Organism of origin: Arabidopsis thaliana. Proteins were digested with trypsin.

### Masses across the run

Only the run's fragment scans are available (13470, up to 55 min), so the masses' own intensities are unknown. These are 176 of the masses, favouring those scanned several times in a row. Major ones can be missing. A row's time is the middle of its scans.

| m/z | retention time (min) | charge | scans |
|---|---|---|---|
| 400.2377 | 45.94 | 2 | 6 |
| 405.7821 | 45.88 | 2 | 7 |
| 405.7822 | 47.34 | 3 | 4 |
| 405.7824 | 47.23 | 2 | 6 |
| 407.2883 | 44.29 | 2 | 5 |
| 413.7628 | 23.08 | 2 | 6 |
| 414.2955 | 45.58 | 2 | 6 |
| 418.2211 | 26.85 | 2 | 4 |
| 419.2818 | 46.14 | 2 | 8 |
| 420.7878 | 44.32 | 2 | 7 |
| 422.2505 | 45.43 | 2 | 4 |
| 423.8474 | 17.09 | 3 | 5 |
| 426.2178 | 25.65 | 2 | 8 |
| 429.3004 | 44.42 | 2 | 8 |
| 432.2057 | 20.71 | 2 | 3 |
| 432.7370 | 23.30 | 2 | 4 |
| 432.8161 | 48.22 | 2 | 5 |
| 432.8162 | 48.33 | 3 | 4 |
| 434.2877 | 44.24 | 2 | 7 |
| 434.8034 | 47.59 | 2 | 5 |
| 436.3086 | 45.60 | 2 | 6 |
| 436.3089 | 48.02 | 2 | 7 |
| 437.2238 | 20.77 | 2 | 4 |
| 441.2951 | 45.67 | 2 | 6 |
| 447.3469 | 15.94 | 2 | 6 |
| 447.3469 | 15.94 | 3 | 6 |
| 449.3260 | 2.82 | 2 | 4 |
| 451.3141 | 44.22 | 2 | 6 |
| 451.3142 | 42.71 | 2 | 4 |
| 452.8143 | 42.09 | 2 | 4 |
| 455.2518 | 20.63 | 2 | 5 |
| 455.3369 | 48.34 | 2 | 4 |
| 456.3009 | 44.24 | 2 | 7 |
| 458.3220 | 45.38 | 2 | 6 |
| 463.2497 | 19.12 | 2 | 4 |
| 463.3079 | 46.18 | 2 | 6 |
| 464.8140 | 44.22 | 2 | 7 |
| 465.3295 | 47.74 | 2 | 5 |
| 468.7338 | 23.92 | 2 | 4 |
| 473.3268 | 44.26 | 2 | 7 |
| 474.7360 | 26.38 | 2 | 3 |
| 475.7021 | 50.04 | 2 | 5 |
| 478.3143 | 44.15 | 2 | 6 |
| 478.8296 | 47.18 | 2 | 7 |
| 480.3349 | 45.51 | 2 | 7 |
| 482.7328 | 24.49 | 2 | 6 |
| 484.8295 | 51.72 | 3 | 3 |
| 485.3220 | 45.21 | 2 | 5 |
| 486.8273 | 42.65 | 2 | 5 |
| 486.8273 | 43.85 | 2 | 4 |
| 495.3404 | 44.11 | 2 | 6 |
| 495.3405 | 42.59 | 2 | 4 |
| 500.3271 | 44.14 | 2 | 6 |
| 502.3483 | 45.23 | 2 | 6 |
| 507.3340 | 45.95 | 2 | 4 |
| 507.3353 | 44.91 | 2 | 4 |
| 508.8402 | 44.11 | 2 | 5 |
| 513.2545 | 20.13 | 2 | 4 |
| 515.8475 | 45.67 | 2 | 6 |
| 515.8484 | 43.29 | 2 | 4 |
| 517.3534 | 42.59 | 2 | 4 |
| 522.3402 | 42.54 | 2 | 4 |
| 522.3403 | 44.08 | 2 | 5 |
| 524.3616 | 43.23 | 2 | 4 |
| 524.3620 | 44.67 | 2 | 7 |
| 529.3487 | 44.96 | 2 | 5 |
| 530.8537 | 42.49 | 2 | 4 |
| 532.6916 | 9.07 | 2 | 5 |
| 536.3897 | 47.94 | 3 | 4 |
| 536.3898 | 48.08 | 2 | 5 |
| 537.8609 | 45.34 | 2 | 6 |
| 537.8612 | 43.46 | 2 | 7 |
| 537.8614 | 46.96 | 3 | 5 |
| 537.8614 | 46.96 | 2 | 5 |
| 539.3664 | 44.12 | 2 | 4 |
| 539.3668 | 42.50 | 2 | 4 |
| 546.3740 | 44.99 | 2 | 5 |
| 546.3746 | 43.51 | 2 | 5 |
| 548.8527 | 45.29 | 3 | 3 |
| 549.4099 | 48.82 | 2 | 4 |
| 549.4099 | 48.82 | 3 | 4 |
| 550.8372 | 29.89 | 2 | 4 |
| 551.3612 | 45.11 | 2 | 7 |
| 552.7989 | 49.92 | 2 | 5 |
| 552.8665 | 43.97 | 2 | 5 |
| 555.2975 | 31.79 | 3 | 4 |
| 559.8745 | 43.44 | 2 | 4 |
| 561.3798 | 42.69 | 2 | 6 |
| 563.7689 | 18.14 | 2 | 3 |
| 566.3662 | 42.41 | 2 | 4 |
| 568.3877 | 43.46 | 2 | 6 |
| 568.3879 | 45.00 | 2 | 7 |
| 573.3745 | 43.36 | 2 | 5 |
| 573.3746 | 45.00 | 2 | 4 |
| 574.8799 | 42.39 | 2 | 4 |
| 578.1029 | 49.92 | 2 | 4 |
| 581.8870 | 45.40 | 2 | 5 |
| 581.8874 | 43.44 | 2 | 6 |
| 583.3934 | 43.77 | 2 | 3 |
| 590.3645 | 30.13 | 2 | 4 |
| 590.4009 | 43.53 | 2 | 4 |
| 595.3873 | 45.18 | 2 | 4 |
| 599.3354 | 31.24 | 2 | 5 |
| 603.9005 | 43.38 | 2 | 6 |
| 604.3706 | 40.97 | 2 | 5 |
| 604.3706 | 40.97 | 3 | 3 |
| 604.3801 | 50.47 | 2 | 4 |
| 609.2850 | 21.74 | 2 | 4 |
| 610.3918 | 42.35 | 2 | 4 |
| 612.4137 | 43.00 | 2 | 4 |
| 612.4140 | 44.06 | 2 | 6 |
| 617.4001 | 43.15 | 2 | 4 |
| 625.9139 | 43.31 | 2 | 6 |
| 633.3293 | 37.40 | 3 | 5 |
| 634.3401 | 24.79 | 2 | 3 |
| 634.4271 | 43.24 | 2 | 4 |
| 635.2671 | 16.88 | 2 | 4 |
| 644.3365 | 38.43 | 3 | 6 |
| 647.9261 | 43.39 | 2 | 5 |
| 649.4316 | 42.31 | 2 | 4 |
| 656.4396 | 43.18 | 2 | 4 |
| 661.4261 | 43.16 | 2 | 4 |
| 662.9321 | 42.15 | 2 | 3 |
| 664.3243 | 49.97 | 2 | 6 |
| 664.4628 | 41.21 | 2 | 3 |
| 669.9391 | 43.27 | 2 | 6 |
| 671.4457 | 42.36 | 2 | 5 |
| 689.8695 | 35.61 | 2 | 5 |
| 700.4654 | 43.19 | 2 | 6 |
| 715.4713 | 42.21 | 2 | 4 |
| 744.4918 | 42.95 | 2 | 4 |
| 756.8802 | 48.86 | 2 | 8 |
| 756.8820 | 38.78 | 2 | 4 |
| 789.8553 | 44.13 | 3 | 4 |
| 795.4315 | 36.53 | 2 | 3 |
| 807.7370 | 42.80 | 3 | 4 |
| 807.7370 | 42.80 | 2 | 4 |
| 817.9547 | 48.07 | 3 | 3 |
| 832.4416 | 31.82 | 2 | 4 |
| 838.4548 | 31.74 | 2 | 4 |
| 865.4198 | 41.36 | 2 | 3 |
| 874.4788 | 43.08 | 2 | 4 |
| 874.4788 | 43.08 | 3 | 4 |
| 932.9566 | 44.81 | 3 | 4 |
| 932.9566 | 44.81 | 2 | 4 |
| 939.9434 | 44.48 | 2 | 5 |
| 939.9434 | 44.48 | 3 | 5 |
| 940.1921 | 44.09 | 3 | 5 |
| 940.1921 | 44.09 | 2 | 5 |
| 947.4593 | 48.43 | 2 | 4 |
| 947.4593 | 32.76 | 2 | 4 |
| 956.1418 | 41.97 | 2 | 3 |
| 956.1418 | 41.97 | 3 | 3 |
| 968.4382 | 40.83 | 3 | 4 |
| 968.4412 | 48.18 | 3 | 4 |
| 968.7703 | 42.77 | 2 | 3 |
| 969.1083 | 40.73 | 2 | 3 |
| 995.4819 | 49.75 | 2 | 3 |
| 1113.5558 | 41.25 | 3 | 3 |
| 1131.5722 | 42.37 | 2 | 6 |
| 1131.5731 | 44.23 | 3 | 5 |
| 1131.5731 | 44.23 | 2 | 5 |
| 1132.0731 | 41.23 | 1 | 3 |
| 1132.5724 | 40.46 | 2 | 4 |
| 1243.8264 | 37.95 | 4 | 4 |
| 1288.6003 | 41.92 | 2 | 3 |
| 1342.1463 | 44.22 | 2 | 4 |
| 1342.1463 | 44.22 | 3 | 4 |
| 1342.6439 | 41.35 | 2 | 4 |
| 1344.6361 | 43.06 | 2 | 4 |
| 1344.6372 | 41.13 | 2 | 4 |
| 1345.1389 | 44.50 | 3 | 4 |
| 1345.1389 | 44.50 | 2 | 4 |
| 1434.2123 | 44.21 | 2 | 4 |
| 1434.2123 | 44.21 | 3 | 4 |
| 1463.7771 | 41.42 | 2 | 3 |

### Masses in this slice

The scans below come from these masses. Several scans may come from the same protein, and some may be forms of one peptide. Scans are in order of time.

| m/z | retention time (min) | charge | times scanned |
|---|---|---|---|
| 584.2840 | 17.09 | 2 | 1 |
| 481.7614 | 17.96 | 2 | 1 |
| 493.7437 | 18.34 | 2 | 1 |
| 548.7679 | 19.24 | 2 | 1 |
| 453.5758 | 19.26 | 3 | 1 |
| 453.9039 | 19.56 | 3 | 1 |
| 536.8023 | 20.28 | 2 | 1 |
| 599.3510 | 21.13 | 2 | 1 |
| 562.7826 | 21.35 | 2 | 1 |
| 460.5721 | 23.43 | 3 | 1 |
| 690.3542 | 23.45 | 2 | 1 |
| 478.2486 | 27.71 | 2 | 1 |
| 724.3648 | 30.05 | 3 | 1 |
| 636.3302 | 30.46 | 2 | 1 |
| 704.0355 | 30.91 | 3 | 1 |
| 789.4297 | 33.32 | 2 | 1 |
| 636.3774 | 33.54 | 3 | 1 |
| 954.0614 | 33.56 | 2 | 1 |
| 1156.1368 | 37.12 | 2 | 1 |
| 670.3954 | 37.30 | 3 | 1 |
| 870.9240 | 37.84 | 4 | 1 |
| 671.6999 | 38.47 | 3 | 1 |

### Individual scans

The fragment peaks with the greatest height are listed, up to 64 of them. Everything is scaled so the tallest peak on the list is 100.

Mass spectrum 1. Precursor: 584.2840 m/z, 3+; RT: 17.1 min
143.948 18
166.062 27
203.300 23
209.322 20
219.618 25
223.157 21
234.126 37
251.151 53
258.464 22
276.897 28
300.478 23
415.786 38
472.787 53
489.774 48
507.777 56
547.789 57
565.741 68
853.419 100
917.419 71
Matches: no confident match

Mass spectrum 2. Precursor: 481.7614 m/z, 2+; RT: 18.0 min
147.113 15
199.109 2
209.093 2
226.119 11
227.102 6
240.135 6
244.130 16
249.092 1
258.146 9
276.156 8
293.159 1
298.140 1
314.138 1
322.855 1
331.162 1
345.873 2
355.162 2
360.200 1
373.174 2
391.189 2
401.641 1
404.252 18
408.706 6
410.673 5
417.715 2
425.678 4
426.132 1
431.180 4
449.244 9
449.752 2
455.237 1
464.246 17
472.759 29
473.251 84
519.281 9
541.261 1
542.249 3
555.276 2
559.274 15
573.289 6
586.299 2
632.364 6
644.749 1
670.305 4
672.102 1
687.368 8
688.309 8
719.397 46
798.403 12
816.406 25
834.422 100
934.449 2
Matches: {"KDSLSTPSK": "80%"}
From: Peroxidase 29 (PER29, Q9LSP0), if the peptide is right
Peak assignments: y1 147.113, int TP 199.109, b2-H2O 226.119, b2-NH3 227.102, b2 244.130, b3-NH3 314.138, b3 331.162, y7++ 360.200, int STPS 373.174, b8++ 408.706, y8++ 417.715, precursor-H2O++ 472.759, precursor-NH3++ 473.251, y5 519.281, y6 632.364, y7 719.397, b8-H2O 798.403, b8 816.406, y8 834.422

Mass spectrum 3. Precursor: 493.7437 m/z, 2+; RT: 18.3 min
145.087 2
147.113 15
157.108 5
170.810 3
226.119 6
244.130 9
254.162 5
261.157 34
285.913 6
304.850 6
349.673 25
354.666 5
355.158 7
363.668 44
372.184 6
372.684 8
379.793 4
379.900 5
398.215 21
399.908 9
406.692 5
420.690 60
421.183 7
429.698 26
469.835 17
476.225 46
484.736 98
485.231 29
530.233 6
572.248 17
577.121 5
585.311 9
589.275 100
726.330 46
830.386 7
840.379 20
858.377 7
Matches: {"RPGYDHNK": "98%"}
From: hypothetical protein (AT9943_LOCUS9955, A0A7G2ELM8) (or a close relative)
Peak assignments: y1 147.113, y2-NH3 244.130, b2 254.162, y2 261.157, b6-H2O++ 354.666, b6-NH3++ 355.158, b6++ 363.668, y3 398.215, y7-H2O++ 406.692, b7++ 420.690, precursor-H2O++ 484.736, precursor-NH3++ 485.231, b5-NH3 572.248, b5 589.275, b6 726.330, y7 830.386, b7 840.379

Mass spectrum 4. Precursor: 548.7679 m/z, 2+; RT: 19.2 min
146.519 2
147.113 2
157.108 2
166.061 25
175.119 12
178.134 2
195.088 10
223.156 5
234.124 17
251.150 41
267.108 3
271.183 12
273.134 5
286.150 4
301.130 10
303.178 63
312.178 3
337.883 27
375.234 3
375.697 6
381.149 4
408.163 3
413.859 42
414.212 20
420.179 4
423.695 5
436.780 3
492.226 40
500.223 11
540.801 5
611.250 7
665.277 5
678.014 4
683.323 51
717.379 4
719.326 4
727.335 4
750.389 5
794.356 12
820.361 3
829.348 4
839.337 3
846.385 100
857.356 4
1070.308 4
Matches: {"IHYHQDQR": "98%"}
From: hypothetical protein (At2g22270, A0A178VSH9)
Peak assignments: y1-H2O 157.108, y1 175.119, a2 223.156, b2 251.150, int HY-CO 273.134, y2-NH3 286.150, int HY 301.130, y2 303.178, int HQD 381.149, b3 414.212, y6++ 423.695, y7++ 492.226, y5 683.323, b6 794.356, y6 846.385

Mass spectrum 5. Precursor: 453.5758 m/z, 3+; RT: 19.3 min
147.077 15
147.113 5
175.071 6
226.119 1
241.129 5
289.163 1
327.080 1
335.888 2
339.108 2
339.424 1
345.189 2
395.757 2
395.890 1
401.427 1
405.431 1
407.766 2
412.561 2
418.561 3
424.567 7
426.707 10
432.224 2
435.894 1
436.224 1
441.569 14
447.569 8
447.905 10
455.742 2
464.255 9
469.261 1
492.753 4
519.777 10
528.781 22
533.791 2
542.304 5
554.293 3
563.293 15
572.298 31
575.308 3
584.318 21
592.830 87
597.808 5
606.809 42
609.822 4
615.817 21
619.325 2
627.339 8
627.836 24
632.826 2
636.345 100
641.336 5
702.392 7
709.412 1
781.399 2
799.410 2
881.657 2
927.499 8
Matches: {"SSTRPQGNRLDK": "99%"}
From: hypothetical protein (At3g52220, A0A384L4L6)
Peak assignments: a2 147.077, y1 147.113, b2 175.071, int PQ 226.119, int STR 345.189, y11+++ 424.567, b4 432.224, precursor-H2O+++ 447.569, precursor-NH3+++ 447.905, y8-NH3++ 455.742, y8++ 464.255, b9++ 492.753, y9-NH3++ 533.791, y9++ 542.304, y10-NH3++ 584.318, y10++ 592.830, b11-H2O++ 597.808, b11++ 606.809, y11-H2O++ 627.339, y11-NH3++ 627.836, y11++ 636.345, y6 702.392, y8 927.499

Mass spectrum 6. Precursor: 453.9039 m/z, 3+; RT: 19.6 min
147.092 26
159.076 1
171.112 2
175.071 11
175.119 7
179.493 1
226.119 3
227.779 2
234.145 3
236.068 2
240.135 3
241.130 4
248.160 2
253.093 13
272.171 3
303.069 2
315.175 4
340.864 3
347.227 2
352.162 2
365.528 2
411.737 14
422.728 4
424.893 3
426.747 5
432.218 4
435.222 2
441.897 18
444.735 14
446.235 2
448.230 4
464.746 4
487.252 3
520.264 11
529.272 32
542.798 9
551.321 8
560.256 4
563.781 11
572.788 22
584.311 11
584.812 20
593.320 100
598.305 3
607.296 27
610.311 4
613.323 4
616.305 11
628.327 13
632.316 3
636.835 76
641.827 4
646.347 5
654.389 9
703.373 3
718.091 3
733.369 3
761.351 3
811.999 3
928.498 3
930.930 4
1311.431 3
Relative to scan 5, this peptide measures about 0.98 Da heavier. The peaks in common include scan 5's b2 and b4. Moved by the same mass, divided by the ion's charge: scan 5's b11++ to 607.296, y6 to 703.373, y8++ to 464.746, y9++ to 542.798, y10++ to 593.320.
Matches: {"SSTRPQGN[Deamidated]RLDK": "95%"}
From: hypothetical protein (At3g52220, A0A384L4L6)
Peak assignments: b2 175.071, int PQ 226.119, y11+++ 424.893, b4 432.218, precursor-NH3+++ 448.230, y8++ 464.746, b5 529.272, y9++ 542.798, y10-H2O++ 584.311, y10-NH3++ 584.812, y10++ 593.320, b11++ 607.296, y11-NH3++ 628.327, y11++ 636.835, y5 646.347, y6 703.373

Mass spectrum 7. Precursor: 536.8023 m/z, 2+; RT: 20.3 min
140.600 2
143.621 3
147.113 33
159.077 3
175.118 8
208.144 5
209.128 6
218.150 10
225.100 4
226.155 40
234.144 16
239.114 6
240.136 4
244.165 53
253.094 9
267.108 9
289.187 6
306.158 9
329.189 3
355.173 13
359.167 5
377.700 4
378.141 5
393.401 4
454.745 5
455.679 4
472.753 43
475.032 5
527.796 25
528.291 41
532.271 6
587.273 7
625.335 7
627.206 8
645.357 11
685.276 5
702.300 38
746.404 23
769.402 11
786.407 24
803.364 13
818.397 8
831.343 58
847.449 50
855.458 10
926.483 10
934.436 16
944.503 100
Matches: {"KPTTLNEAAK": "99%"}
From: hypothetical protein (At2g22270, A0A178VSH9)
Peak assignments: y1 147.113, b2-H2O 208.144, b2-NH3 209.128, y2 218.150, b2 226.155, y3 289.187, b9-H2O++ 454.745, y9++ 472.753, precursor-H2O++ 527.796, precursor-NH3++ 528.291, y5 532.271, y6 645.357, y7 746.404, y8 847.449, b8 855.458, b9 926.483, y9 944.503
Likely also present: RSDIDDEPK/2 at m/z 537.76, with y2 244.165, b3 359.167, b5 587.273, b6 702.300, b7 831.343

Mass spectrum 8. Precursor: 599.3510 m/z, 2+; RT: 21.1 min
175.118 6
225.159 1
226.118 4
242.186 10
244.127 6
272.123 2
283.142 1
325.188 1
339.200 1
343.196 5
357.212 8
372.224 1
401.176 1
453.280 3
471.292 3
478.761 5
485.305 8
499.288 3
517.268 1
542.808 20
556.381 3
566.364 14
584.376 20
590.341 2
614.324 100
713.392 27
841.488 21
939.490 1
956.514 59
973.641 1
Matches: {"LKN[Deamidated]VKNLDPR": "75%", "LKN[Deamidated]KVNLDPR": "25%"}
The peaks leave doubt about the order of one residue pair.
From: Regulator of nonsense transcripts UPF2 (UPF2, F4IUX6), if the peptide is right
Peak assignments for the leading candidate: y1 175.118, b2-NH3 225.159, b2 242.186, int KN[Deamidated] 244.127, b3-H2O 339.200, int KN[Deamidated]V 343.196, b3 357.212, int KN[Deamidated]VK 471.292, y8++ 478.761, y9++ 542.808, a5 556.381, b5-H2O 566.364, b5 584.376, precursor-H2O++ 590.341, y5 614.324, y7 841.488, y8-NH3 939.490, y8 956.514

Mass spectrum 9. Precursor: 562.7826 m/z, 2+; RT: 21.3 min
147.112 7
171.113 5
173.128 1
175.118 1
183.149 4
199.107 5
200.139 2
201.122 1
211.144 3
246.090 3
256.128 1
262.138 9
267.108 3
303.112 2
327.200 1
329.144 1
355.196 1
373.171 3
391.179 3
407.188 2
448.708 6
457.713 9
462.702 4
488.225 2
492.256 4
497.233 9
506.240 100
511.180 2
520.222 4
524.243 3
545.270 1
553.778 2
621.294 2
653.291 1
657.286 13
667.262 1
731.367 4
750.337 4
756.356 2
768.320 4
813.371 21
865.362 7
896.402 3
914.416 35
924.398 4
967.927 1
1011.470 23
Matches: {"IPTGVHEEDK": "99%"}
From: FAM10 family protein At4g22670 (At4g22670, Q93YR3)
Peak assignments: y1 147.112, int PT-CO 171.113, a2 183.149, int PT 199.107, b2 211.144, int PTG 256.128, y2 262.138, int HE 267.108, y5++ 329.144, int PTGV 355.196, y3-H2O 373.171, y3 391.179, y7++ 407.188, y8-H2O++ 448.708, y8++ 457.713, int PTGVH 492.256, y9-H2O++ 497.233, y9++ 506.240, y4 520.222, precursor-H2O++ 553.778, int PTGVHE 621.294, y5 657.286, y6 756.356, y7 813.371, y8-H2O 896.402, y8 914.416, y9 1011.470

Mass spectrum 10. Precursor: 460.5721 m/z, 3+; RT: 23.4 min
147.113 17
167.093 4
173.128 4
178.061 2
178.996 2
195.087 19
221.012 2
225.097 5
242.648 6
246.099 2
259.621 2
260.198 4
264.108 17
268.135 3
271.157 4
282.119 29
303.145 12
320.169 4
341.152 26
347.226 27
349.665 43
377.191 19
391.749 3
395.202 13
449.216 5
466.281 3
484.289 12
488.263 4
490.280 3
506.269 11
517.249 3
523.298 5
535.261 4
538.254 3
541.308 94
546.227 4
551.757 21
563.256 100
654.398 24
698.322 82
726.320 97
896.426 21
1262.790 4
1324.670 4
Matches: {"YRENYLGHSIK": "99%"}
From: hypothetical protein (At3g52220, A0A384L4L6)
Peak assignments: y1 147.113, int GH-CO 167.093, int GH 195.087, int HS 225.097, y4++ 242.648, y2 260.198, int GHS-H2O 264.108, y5++ 271.157, int GHS 282.119, b2-NH3 303.145, b2 320.169, y3 347.226, int LGHS 395.202, b3 449.216, y4-H2O 466.281, y4 484.289, b8++ 517.249, y5-H2O 523.298, a4 535.261, y5 541.308, b4-NH3 546.227, b9-H2O++ 551.757, b4 563.256, y6 654.398, a5 698.322, b5 726.320, b7 896.426

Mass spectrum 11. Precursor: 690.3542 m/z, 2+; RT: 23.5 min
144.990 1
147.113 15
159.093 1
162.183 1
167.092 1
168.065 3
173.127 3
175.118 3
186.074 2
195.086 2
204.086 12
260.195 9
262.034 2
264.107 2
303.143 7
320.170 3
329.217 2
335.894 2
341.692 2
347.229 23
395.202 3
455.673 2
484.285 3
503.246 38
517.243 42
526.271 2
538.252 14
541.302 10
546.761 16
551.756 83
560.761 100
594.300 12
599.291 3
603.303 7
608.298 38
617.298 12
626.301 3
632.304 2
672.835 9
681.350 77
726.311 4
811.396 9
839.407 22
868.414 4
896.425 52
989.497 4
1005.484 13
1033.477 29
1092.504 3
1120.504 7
The same neutral mass as scan 10, in a different charge state and at about the same time. Recurring here: scan 10's b5, b7, b8++, y1, y2, y3, y4 and y5.
Matches: {"YRENYLGHSIK": "99%"}
From: hypothetical protein (At3g52220, A0A384L4L6)
Peak assignments: y1 147.113, int GH-CO 167.092, int GH 195.086, y2 260.195, b2-NH3 303.143, b2 320.170, y3-H2O 329.217, y3 347.229, int LGHS 395.202, y4 484.285, b8++ 517.243, y5 541.302, b9-H2O++ 551.756, b9++ 560.761, b10-H2O++ 608.298, b10++ 617.298, precursor-H2O++ 681.350, b5 726.311, b6 839.407, b7 896.425, a8 1005.484, b8 1033.477, b9 1120.504

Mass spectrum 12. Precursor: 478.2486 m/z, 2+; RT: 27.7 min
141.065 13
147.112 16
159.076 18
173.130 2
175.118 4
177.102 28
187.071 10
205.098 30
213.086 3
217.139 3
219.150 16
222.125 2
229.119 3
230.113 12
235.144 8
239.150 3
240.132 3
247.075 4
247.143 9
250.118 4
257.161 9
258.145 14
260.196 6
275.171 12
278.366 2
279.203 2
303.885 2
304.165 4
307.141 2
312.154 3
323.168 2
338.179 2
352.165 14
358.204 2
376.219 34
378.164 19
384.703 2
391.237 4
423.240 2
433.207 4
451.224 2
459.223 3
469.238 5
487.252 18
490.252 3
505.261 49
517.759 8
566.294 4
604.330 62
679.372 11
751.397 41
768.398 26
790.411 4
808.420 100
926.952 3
Matches: {"FGFVETQK": "99%"}
From: Pre-mRNA-processing-splicing factor 8A (PRP8A, Q9SSD2) (or a close relative)
Peak assignments: y1 147.112, a2 177.102, b2 205.098, int FV-CO 219.150, int VE 229.119, int TQ 230.113, int FV 247.143, y2-H2O 257.161, y2-NH3 258.145, y2 275.171, int GFV 304.165, b3 352.165, y3-H2O 358.204, y3 376.219, int GFVE 433.207, precursor-H2O++ 469.238, y4-H2O 487.252, y4 505.261, y5 604.330, y6 751.397, y7-H2O 790.411, y7 808.420

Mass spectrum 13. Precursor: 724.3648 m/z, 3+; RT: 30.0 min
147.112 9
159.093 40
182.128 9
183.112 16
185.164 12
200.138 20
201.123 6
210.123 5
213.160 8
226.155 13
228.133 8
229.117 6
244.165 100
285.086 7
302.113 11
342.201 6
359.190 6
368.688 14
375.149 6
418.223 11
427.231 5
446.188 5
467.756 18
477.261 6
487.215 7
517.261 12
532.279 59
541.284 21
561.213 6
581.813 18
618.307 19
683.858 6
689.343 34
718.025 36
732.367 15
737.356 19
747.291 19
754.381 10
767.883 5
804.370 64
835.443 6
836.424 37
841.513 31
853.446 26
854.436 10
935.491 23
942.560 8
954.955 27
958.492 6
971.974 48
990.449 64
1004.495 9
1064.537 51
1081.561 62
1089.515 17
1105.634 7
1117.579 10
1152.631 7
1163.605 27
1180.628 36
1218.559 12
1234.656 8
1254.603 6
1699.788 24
Matches: none found

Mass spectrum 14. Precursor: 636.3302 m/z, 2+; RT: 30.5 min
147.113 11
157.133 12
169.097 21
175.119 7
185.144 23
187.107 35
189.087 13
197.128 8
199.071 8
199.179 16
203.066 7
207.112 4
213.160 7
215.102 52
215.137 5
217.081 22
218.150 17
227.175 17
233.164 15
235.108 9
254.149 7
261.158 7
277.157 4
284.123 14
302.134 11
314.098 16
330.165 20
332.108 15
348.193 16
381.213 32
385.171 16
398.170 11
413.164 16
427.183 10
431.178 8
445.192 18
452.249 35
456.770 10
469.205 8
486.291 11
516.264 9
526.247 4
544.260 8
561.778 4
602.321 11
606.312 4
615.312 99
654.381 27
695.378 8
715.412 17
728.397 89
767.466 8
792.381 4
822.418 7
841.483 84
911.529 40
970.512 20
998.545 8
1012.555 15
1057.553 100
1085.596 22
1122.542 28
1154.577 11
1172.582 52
Matches: {"VDSELIYAYAK": "99%"}
From: Clathrin heavy chain 2 (CHC2, Q0WLB5) (or a close relative)
Peak assignments: y1 147.113, a2 187.107, int SE-CO 189.087, int SE-H2O 199.071, int LI-CO 199.179, int DS 203.066, int YA-CO 207.112, b2 215.102, int SE 217.081, y2 218.150, int LI 227.175, int YA 235.108, b3-H2O 284.123, b3 302.134, int DSE-H2O 314.098, int SEL 330.165, int DSE 332.108, int IYA 348.193, y3 381.213, int YAY 398.170, b4-H2O 413.164, b4 431.178, int DSEL 445.192, y4 452.249, int YAYA 469.205, a5 516.264, b5-H2O 526.247, b5 544.260, y5 615.312, y6 728.397, y7 841.483, y9 1057.553, y10-H2O 1154.577, y10 1172.582

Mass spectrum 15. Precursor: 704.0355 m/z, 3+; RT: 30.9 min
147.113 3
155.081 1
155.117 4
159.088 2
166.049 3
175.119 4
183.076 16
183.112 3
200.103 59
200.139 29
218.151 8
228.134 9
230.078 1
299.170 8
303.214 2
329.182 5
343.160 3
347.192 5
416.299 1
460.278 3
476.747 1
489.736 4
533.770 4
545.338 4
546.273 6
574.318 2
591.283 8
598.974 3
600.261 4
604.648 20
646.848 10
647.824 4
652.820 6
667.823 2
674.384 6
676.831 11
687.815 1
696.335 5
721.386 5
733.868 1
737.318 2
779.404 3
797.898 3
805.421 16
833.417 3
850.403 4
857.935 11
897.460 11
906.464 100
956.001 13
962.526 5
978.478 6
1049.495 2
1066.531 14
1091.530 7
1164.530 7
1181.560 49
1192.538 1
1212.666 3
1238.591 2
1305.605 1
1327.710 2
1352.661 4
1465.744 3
Matches: {"AQVPGTTQDHLQIFNIEAK": "99%"}
From: Clathrin heavy chain 2 (CHC2, Q0WLB5) (or a close relative)
Peak assignments: y1 147.113, int PG 155.081, b2-NH3 183.076, b2 200.103, y2-H2O 200.139, y2 218.151, b3 299.170, y3-H2O 329.182, y3 347.192, y4 460.278, y5 574.318, int PGTTQD 600.261, y16+++ 604.648, y6 721.386, y15++ 857.935, y16-H2O++ 897.460, y16++ 906.464, y17++ 956.001, y8 962.526, y10 1212.666, y11 1327.710
Likely also present: NIDNFMEELKR/2 at m/z 704.85, with y1 175.119, b2 228.134, y2 303.214, b3 343.160, y3 416.299, y4 545.338, y5 674.384, y6 805.421, y8 1066.531, y9 1181.560

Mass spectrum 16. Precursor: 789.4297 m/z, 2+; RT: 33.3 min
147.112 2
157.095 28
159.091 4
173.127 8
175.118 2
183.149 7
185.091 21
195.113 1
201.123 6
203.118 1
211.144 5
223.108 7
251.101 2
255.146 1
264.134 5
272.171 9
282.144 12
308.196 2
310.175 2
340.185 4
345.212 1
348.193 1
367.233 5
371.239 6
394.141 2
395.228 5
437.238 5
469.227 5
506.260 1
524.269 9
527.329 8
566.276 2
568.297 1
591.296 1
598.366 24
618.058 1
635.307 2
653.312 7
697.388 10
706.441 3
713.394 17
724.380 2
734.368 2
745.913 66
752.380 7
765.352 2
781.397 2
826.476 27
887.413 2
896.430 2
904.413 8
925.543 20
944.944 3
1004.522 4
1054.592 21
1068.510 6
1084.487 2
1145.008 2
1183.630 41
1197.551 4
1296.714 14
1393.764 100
Matches: {"SPPIEEVIDAGVVPR": "99%"}
From: Importin subunit alpha-2 (IMPA2, F4JL11)
Peak assignments: a2 157.095, y1 175.118, int PI-CO 183.149, b2 185.091, int PP 195.113, int PI 211.144, y2-NH3 255.146, b3-H2O 264.134, y2 272.171, b3 282.144, int PPI 308.196, int PIE 340.185, y7-H2O++ 348.193, a4 367.233, y3 371.239, b4 395.228, int PPIE 437.238, int PIEE 469.227, b5-H2O 506.260, b5 524.269, y5 527.329, int PIEEV 568.297, y6 598.366, b6-H2O 635.307, b6 653.312, y13++ 697.388, y7 713.394, b7-H2O 734.368, y14++ 745.913, b7 752.380, y8 826.476, y9 925.543, y10 1054.592, y11 1183.630, y12 1296.714, y13 1393.764

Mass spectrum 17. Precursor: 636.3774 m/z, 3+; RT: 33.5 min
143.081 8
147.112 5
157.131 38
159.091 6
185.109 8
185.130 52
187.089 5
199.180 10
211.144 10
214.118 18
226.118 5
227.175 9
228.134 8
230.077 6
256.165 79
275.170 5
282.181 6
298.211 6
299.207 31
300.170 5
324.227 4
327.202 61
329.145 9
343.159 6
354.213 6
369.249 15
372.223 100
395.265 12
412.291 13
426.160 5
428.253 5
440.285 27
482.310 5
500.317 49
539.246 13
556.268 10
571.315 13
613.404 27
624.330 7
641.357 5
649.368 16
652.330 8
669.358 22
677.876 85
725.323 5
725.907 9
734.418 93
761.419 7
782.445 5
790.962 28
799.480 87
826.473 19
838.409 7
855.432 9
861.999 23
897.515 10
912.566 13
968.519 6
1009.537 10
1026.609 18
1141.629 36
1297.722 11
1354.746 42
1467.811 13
Matches: {"LAAAILGGVDNIWIKPGAK": "99%"}
From: rRNA 2'-O-methyltransferase fibrillarin 1 (FIB1, Q9FEF8) (or a close relative)
Peak assignments: int AA 143.081, y1 147.112, a2 157.131, imm. W 159.091, b2 185.130, int IL-CO 199.180, int AAA 214.118, int PGA 226.118, int IL 227.175, int NI 228.134, int DN 230.077, b3 256.165, y3 275.170, int AIL 298.211, a4 299.207, int IW 300.170, b4 327.202, int VDN 329.145, int DNI 343.159, y4-H2O 354.213, int AAIL 369.249, y4 372.223, a5 412.291, b5 440.285, y5 500.317, y10++ 571.315, y6 613.404, y12++ 649.368, y13-NH3++ 669.358, y13++ 677.876, y14-NH3++ 725.907, y14++ 734.418, y15++ 790.962, y7 799.480, y16++ 826.473, y17++ 861.999, y18++ 897.515, y8 912.566, y9 1026.609, y10 1141.629, y12 1297.722, y13 1354.746

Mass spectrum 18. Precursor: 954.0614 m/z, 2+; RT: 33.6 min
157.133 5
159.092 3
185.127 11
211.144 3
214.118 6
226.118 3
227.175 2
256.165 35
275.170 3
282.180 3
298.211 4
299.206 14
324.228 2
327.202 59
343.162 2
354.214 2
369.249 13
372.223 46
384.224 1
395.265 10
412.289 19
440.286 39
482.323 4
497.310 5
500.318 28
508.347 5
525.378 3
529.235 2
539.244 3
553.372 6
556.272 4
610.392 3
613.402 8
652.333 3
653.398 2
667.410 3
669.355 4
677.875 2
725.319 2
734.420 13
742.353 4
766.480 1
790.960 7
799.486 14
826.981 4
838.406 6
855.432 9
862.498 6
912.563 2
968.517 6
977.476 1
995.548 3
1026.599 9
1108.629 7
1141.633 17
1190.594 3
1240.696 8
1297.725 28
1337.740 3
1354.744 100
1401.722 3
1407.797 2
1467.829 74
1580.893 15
Same neutral mass as scan 17, in a different charge state and at about the same time. The peaks in common include that scan's y8, y9, y10, y12, y13, y13++, y14++ and y15++.
Matches: {"LAAAILGGVDNIWIKPGAK": "99%"}
From: rRNA 2'-O-methyltransferase fibrillarin 1 (FIB1, Q9FEF8) (or a close relative)
Peak assignments: a2 157.133, imm. W 159.092, b2 185.127, int AAA 214.118, int PGA 226.118, int IL 227.175, b3 256.165, y3 275.170, int AIL 298.211, a4 299.206, b4 327.202, int DNI 343.162, y4-H2O 354.214, int AAIL 369.249, y4 372.223, a5 412.289, b5 440.286, y5 500.318, a6 525.378, int DNIW 529.235, b6 553.372, b7 610.392, y6 613.402, b8 667.410, y13-NH3++ 669.355, y13++ 677.875, y14++ 734.420, b9 766.480, y15++ 790.960, y7 799.486, y8 912.563, b11 995.548, y9 1026.599, b12 1108.629, y10 1141.633, y11 1240.696, y12 1297.725, y13 1354.744, b14 1407.797, y14 1467.829

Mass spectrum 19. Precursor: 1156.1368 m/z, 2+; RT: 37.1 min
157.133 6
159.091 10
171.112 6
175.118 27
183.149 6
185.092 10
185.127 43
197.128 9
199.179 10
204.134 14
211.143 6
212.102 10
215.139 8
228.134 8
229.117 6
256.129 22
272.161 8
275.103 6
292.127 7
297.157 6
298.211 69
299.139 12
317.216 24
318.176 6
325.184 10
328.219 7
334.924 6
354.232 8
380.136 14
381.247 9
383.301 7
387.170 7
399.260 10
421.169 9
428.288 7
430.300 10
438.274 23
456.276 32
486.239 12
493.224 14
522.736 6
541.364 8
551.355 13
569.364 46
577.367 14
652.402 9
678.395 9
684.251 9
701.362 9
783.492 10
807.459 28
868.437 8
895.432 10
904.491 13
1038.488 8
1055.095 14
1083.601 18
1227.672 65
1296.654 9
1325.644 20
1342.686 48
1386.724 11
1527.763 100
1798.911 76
Matches: {"IALITGITGQDGSYLTEFLLGK selected as M+1": "95%"}
From: GDP-mannose 4,6 dehydratase 2 (MUR1, P93031)
Peak assignments: a2 157.133, int GI 171.112, b2 185.127, int IT-H2O 197.128, y2 204.134, int IT 215.139, int ITG 272.161, b3 298.211, y3 317.216, int LIT 328.219, int ALIT 399.260, y4 430.300, a6 541.364, b6-H2O 551.355, b6 569.364, y5 577.367, b8 783.492, y7 807.459, b11 1083.601, y12-NH3 1325.644, y12 1342.686, y14 1527.763, y17 1798.911

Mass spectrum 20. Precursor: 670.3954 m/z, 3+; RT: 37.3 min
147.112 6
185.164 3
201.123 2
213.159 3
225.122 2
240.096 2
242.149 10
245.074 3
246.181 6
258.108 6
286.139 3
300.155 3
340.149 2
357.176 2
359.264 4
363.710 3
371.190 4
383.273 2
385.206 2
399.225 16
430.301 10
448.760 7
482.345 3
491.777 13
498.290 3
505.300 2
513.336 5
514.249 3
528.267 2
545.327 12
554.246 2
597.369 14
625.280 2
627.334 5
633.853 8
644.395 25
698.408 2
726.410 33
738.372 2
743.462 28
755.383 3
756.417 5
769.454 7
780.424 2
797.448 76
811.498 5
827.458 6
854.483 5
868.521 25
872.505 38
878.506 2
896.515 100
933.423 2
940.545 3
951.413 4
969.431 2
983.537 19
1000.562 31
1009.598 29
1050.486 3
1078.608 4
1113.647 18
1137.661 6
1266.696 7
Matches: {"RLLVDEAVLQEVVDALVK": "99%"}
From: Small ribosomal subunit protein mS79 (rPPR3b) (At3g13160, Q9LK57)
Peak assignments: y1 147.112, int LV-CO 185.164, int LV 213.159, int QE-H2O 240.096, int LQ 242.149, int DE 245.074, y2 246.181, int QE 258.108, int VDA 286.139, int EAV 300.155, int QEV 357.176, y3 359.264, b6++ 363.710, int LQE 371.190, b3 383.273, int VVDA 385.206, b7++ 399.225, y4 430.301, b8++ 448.760, b4 482.345, y9-H2O++ 491.777, b9++ 505.300, y5 545.327, b5 597.369, b11++ 633.853, y6 644.395, b6 726.410, y7 743.462, a7 769.454, b7-NH3 780.424, b7 797.448, a8 868.521, y8 872.505, b8-H2O 878.506, b8 896.515, y9-NH3 983.537, y9 1000.562, b9 1009.598, y10 1113.647, b10 1137.661, b11 1266.696

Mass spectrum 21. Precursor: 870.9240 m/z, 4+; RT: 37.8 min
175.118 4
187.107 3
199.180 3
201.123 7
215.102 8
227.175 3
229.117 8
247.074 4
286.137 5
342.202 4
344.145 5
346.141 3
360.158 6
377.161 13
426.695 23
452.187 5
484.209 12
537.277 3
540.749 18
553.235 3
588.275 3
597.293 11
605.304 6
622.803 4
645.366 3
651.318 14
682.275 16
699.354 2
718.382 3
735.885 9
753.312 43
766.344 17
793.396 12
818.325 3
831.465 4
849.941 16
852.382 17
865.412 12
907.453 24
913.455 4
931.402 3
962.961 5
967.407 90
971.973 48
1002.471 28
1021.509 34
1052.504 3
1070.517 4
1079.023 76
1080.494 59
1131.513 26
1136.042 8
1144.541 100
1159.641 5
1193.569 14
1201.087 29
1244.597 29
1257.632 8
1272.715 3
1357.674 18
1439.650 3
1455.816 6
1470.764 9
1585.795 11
Matches: {"HNAETEAVDLLMDVEDLDLLLEHVDNTNFR": "99%"}
From: 26S proteasome non-ATPase regulatory subunit 2 homolog B (RPN1B, Q6XJG8)
Peak assignments: y1 175.118, int VD-CO 187.107, int LL-CO 199.180, int DL-CO 201.123, int VD 215.102, int LL 227.175, int DL 229.117, int MD 247.074, int AVD 286.137, int DLL 342.202, int DVE 344.145, int MDV 346.141, int LMD 360.158, b7++ 377.161, b8++ 426.695, b4 452.187, b9++ 484.209, y4 537.277, b10++ 540.749, b5 553.235, b11++ 597.293, y15+++ 605.304, y10++ 622.803, y5 651.318, b6 682.275, y12++ 735.885, b7 753.312, y6 766.344, y13++ 793.396, y14++ 849.941, b8 852.382, y7 865.412, y15++ 907.453, y16-H2O++ 962.961, b9 967.407, y16++ 971.973, y8 1002.471, y17++ 1021.509, y18-NH3++ 1070.517, y18++ 1079.023, b10 1080.494, y9 1131.513, y19++ 1144.541, b11 1193.569, y20++ 1201.087, y10 1244.597, y21++ 1257.632, y11 1357.674, b13 1439.650, y12 1470.764, y13 1585.795

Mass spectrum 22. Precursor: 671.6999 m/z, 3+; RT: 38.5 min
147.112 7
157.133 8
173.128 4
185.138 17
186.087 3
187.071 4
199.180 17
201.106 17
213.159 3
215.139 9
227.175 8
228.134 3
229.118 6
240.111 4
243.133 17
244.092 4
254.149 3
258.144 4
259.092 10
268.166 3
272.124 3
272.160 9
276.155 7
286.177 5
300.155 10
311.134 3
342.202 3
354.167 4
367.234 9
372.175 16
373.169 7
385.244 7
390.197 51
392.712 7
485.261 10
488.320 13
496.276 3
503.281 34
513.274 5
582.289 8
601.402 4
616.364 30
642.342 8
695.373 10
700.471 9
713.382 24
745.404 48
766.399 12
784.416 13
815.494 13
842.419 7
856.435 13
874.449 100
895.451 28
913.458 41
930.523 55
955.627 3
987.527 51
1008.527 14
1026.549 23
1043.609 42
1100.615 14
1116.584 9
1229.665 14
Matches: {"IATVEQAAELIEELINEK": "90%"}
From: Acyl carrier protein 1, chloroplastic (ACP1, P11829)
Peak assignments: y1 147.112, a2 157.133, int LI-CO 199.180, int EL-CO 215.139, int LI 227.175, int IN 228.134, int VE 229.118, int EL 243.133, int NE 244.092, int ATV-H2O 254.149, y2-H2O 258.144, int EE 259.092, b3-H2O 268.166, int AAE 272.124, int ATV 272.160, y2 276.155, b3 286.177, int IEE-H2O 354.167, b4-H2O 367.234, int IEE 372.175, y3-NH3 373.169, b4 385.244, y3 390.197, y8-H2O++ 485.261, b5-H2O 496.276, y4 503.281, y5 616.364, b6 642.342, b7-H2O 695.373, b7 713.382, y6 745.404, b8-H2O 766.399, b8 784.416, y7-H2O 856.435, y7 874.449, b9-H2O 895.451, b9 913.458, y8 987.527, b10-H2O 1008.527, b10 1026.549, y9 1100.615, y10 1229.665

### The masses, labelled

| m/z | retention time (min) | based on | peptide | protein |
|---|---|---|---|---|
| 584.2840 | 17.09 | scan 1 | unknown | - |
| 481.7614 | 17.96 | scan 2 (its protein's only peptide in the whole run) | KDSLSTPSK (uncertain) | PER29, if the peptide is right (rests on one peptide) |
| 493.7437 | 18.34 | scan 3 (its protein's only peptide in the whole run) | RPGYDHNK | hypothetical protein (A0A7G2ELM8) (or a close relative) (rests on one peptide) |
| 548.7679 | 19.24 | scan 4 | IHYHQDQR | hypothetical protein (A0A178VSH9) |
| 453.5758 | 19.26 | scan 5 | SSTRPQGNRLDK | hypothetical protein (A0A384L4L6) |
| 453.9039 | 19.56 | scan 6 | SSTRPQGN[Deamidated]RLDK | hypothetical protein (A0A384L4L6) |
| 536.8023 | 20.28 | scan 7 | KPTTLNEAAK | hypothetical protein (A0A178VSH9) |
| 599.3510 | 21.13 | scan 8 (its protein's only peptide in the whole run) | LKN[Deamidated]VKNLDPR (uncertain) | UPF2, if the peptide is right (rests on one peptide) |
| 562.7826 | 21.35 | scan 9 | IPTGVHEEDK | At4g22670 |
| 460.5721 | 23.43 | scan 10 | YRENYLGHSIK | hypothetical protein (A0A384L4L6) |
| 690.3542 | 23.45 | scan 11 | YRENYLGHSIK | hypothetical protein (A0A384L4L6) |
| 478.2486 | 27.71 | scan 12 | FGFVETQK | PRP8A (or a close relative) |
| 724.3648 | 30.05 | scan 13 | unknown | - |
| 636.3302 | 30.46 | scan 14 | VDSELIYAYAK | CHC2 (or a close relative) |
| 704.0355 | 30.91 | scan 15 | AQVPGTTQDHLQIFNIEAK | CHC2 (or a close relative) |
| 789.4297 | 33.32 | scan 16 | SPPIEEVIDAGVVPR | IMPA2 |
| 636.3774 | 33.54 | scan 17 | LAAAILGGVDNIWIKPGAK | FIB1 (or a close relative) |
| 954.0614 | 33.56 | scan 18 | LAAAILGGVDNIWIKPGAK | FIB1 (or a close relative) |
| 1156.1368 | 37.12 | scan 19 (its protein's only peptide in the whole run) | IALITGITGQDGSYLTEFLLGK selected as M+1 | MUR1 (rests on one peptide) |
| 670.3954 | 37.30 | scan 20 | RLLVDEAVLQEVVDALVK | At3g13160 |
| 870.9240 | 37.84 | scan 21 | HNAETEAVDLLMDVEDLDLLLEHVDNTNFR | RPN1B |
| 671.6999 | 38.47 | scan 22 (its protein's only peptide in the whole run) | IATVEQAAELIEELINEK | ACP1 (rests on one peptide) |

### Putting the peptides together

- Scans 4 and 7: 2 peptides of hypothetical protein (At2g22270, A0A178VSH9). These scans cover residues 130-137 and 152-161 of its 328 residues.
- Scans 5, 6, 10 and 11: 2 peptides of hypothetical protein (At3g52220, A0A384L4L6). These scans cover residues 26-36 and 90-101 of its 237 residues.
- Scans 14 and 15: 2 peptides of Clathrin heavy chain 2 (CHC2, Q0WLB5). These scans cover residues 84-102 and 1183-1193 of its 1703 residues. Each could also come from a close relative.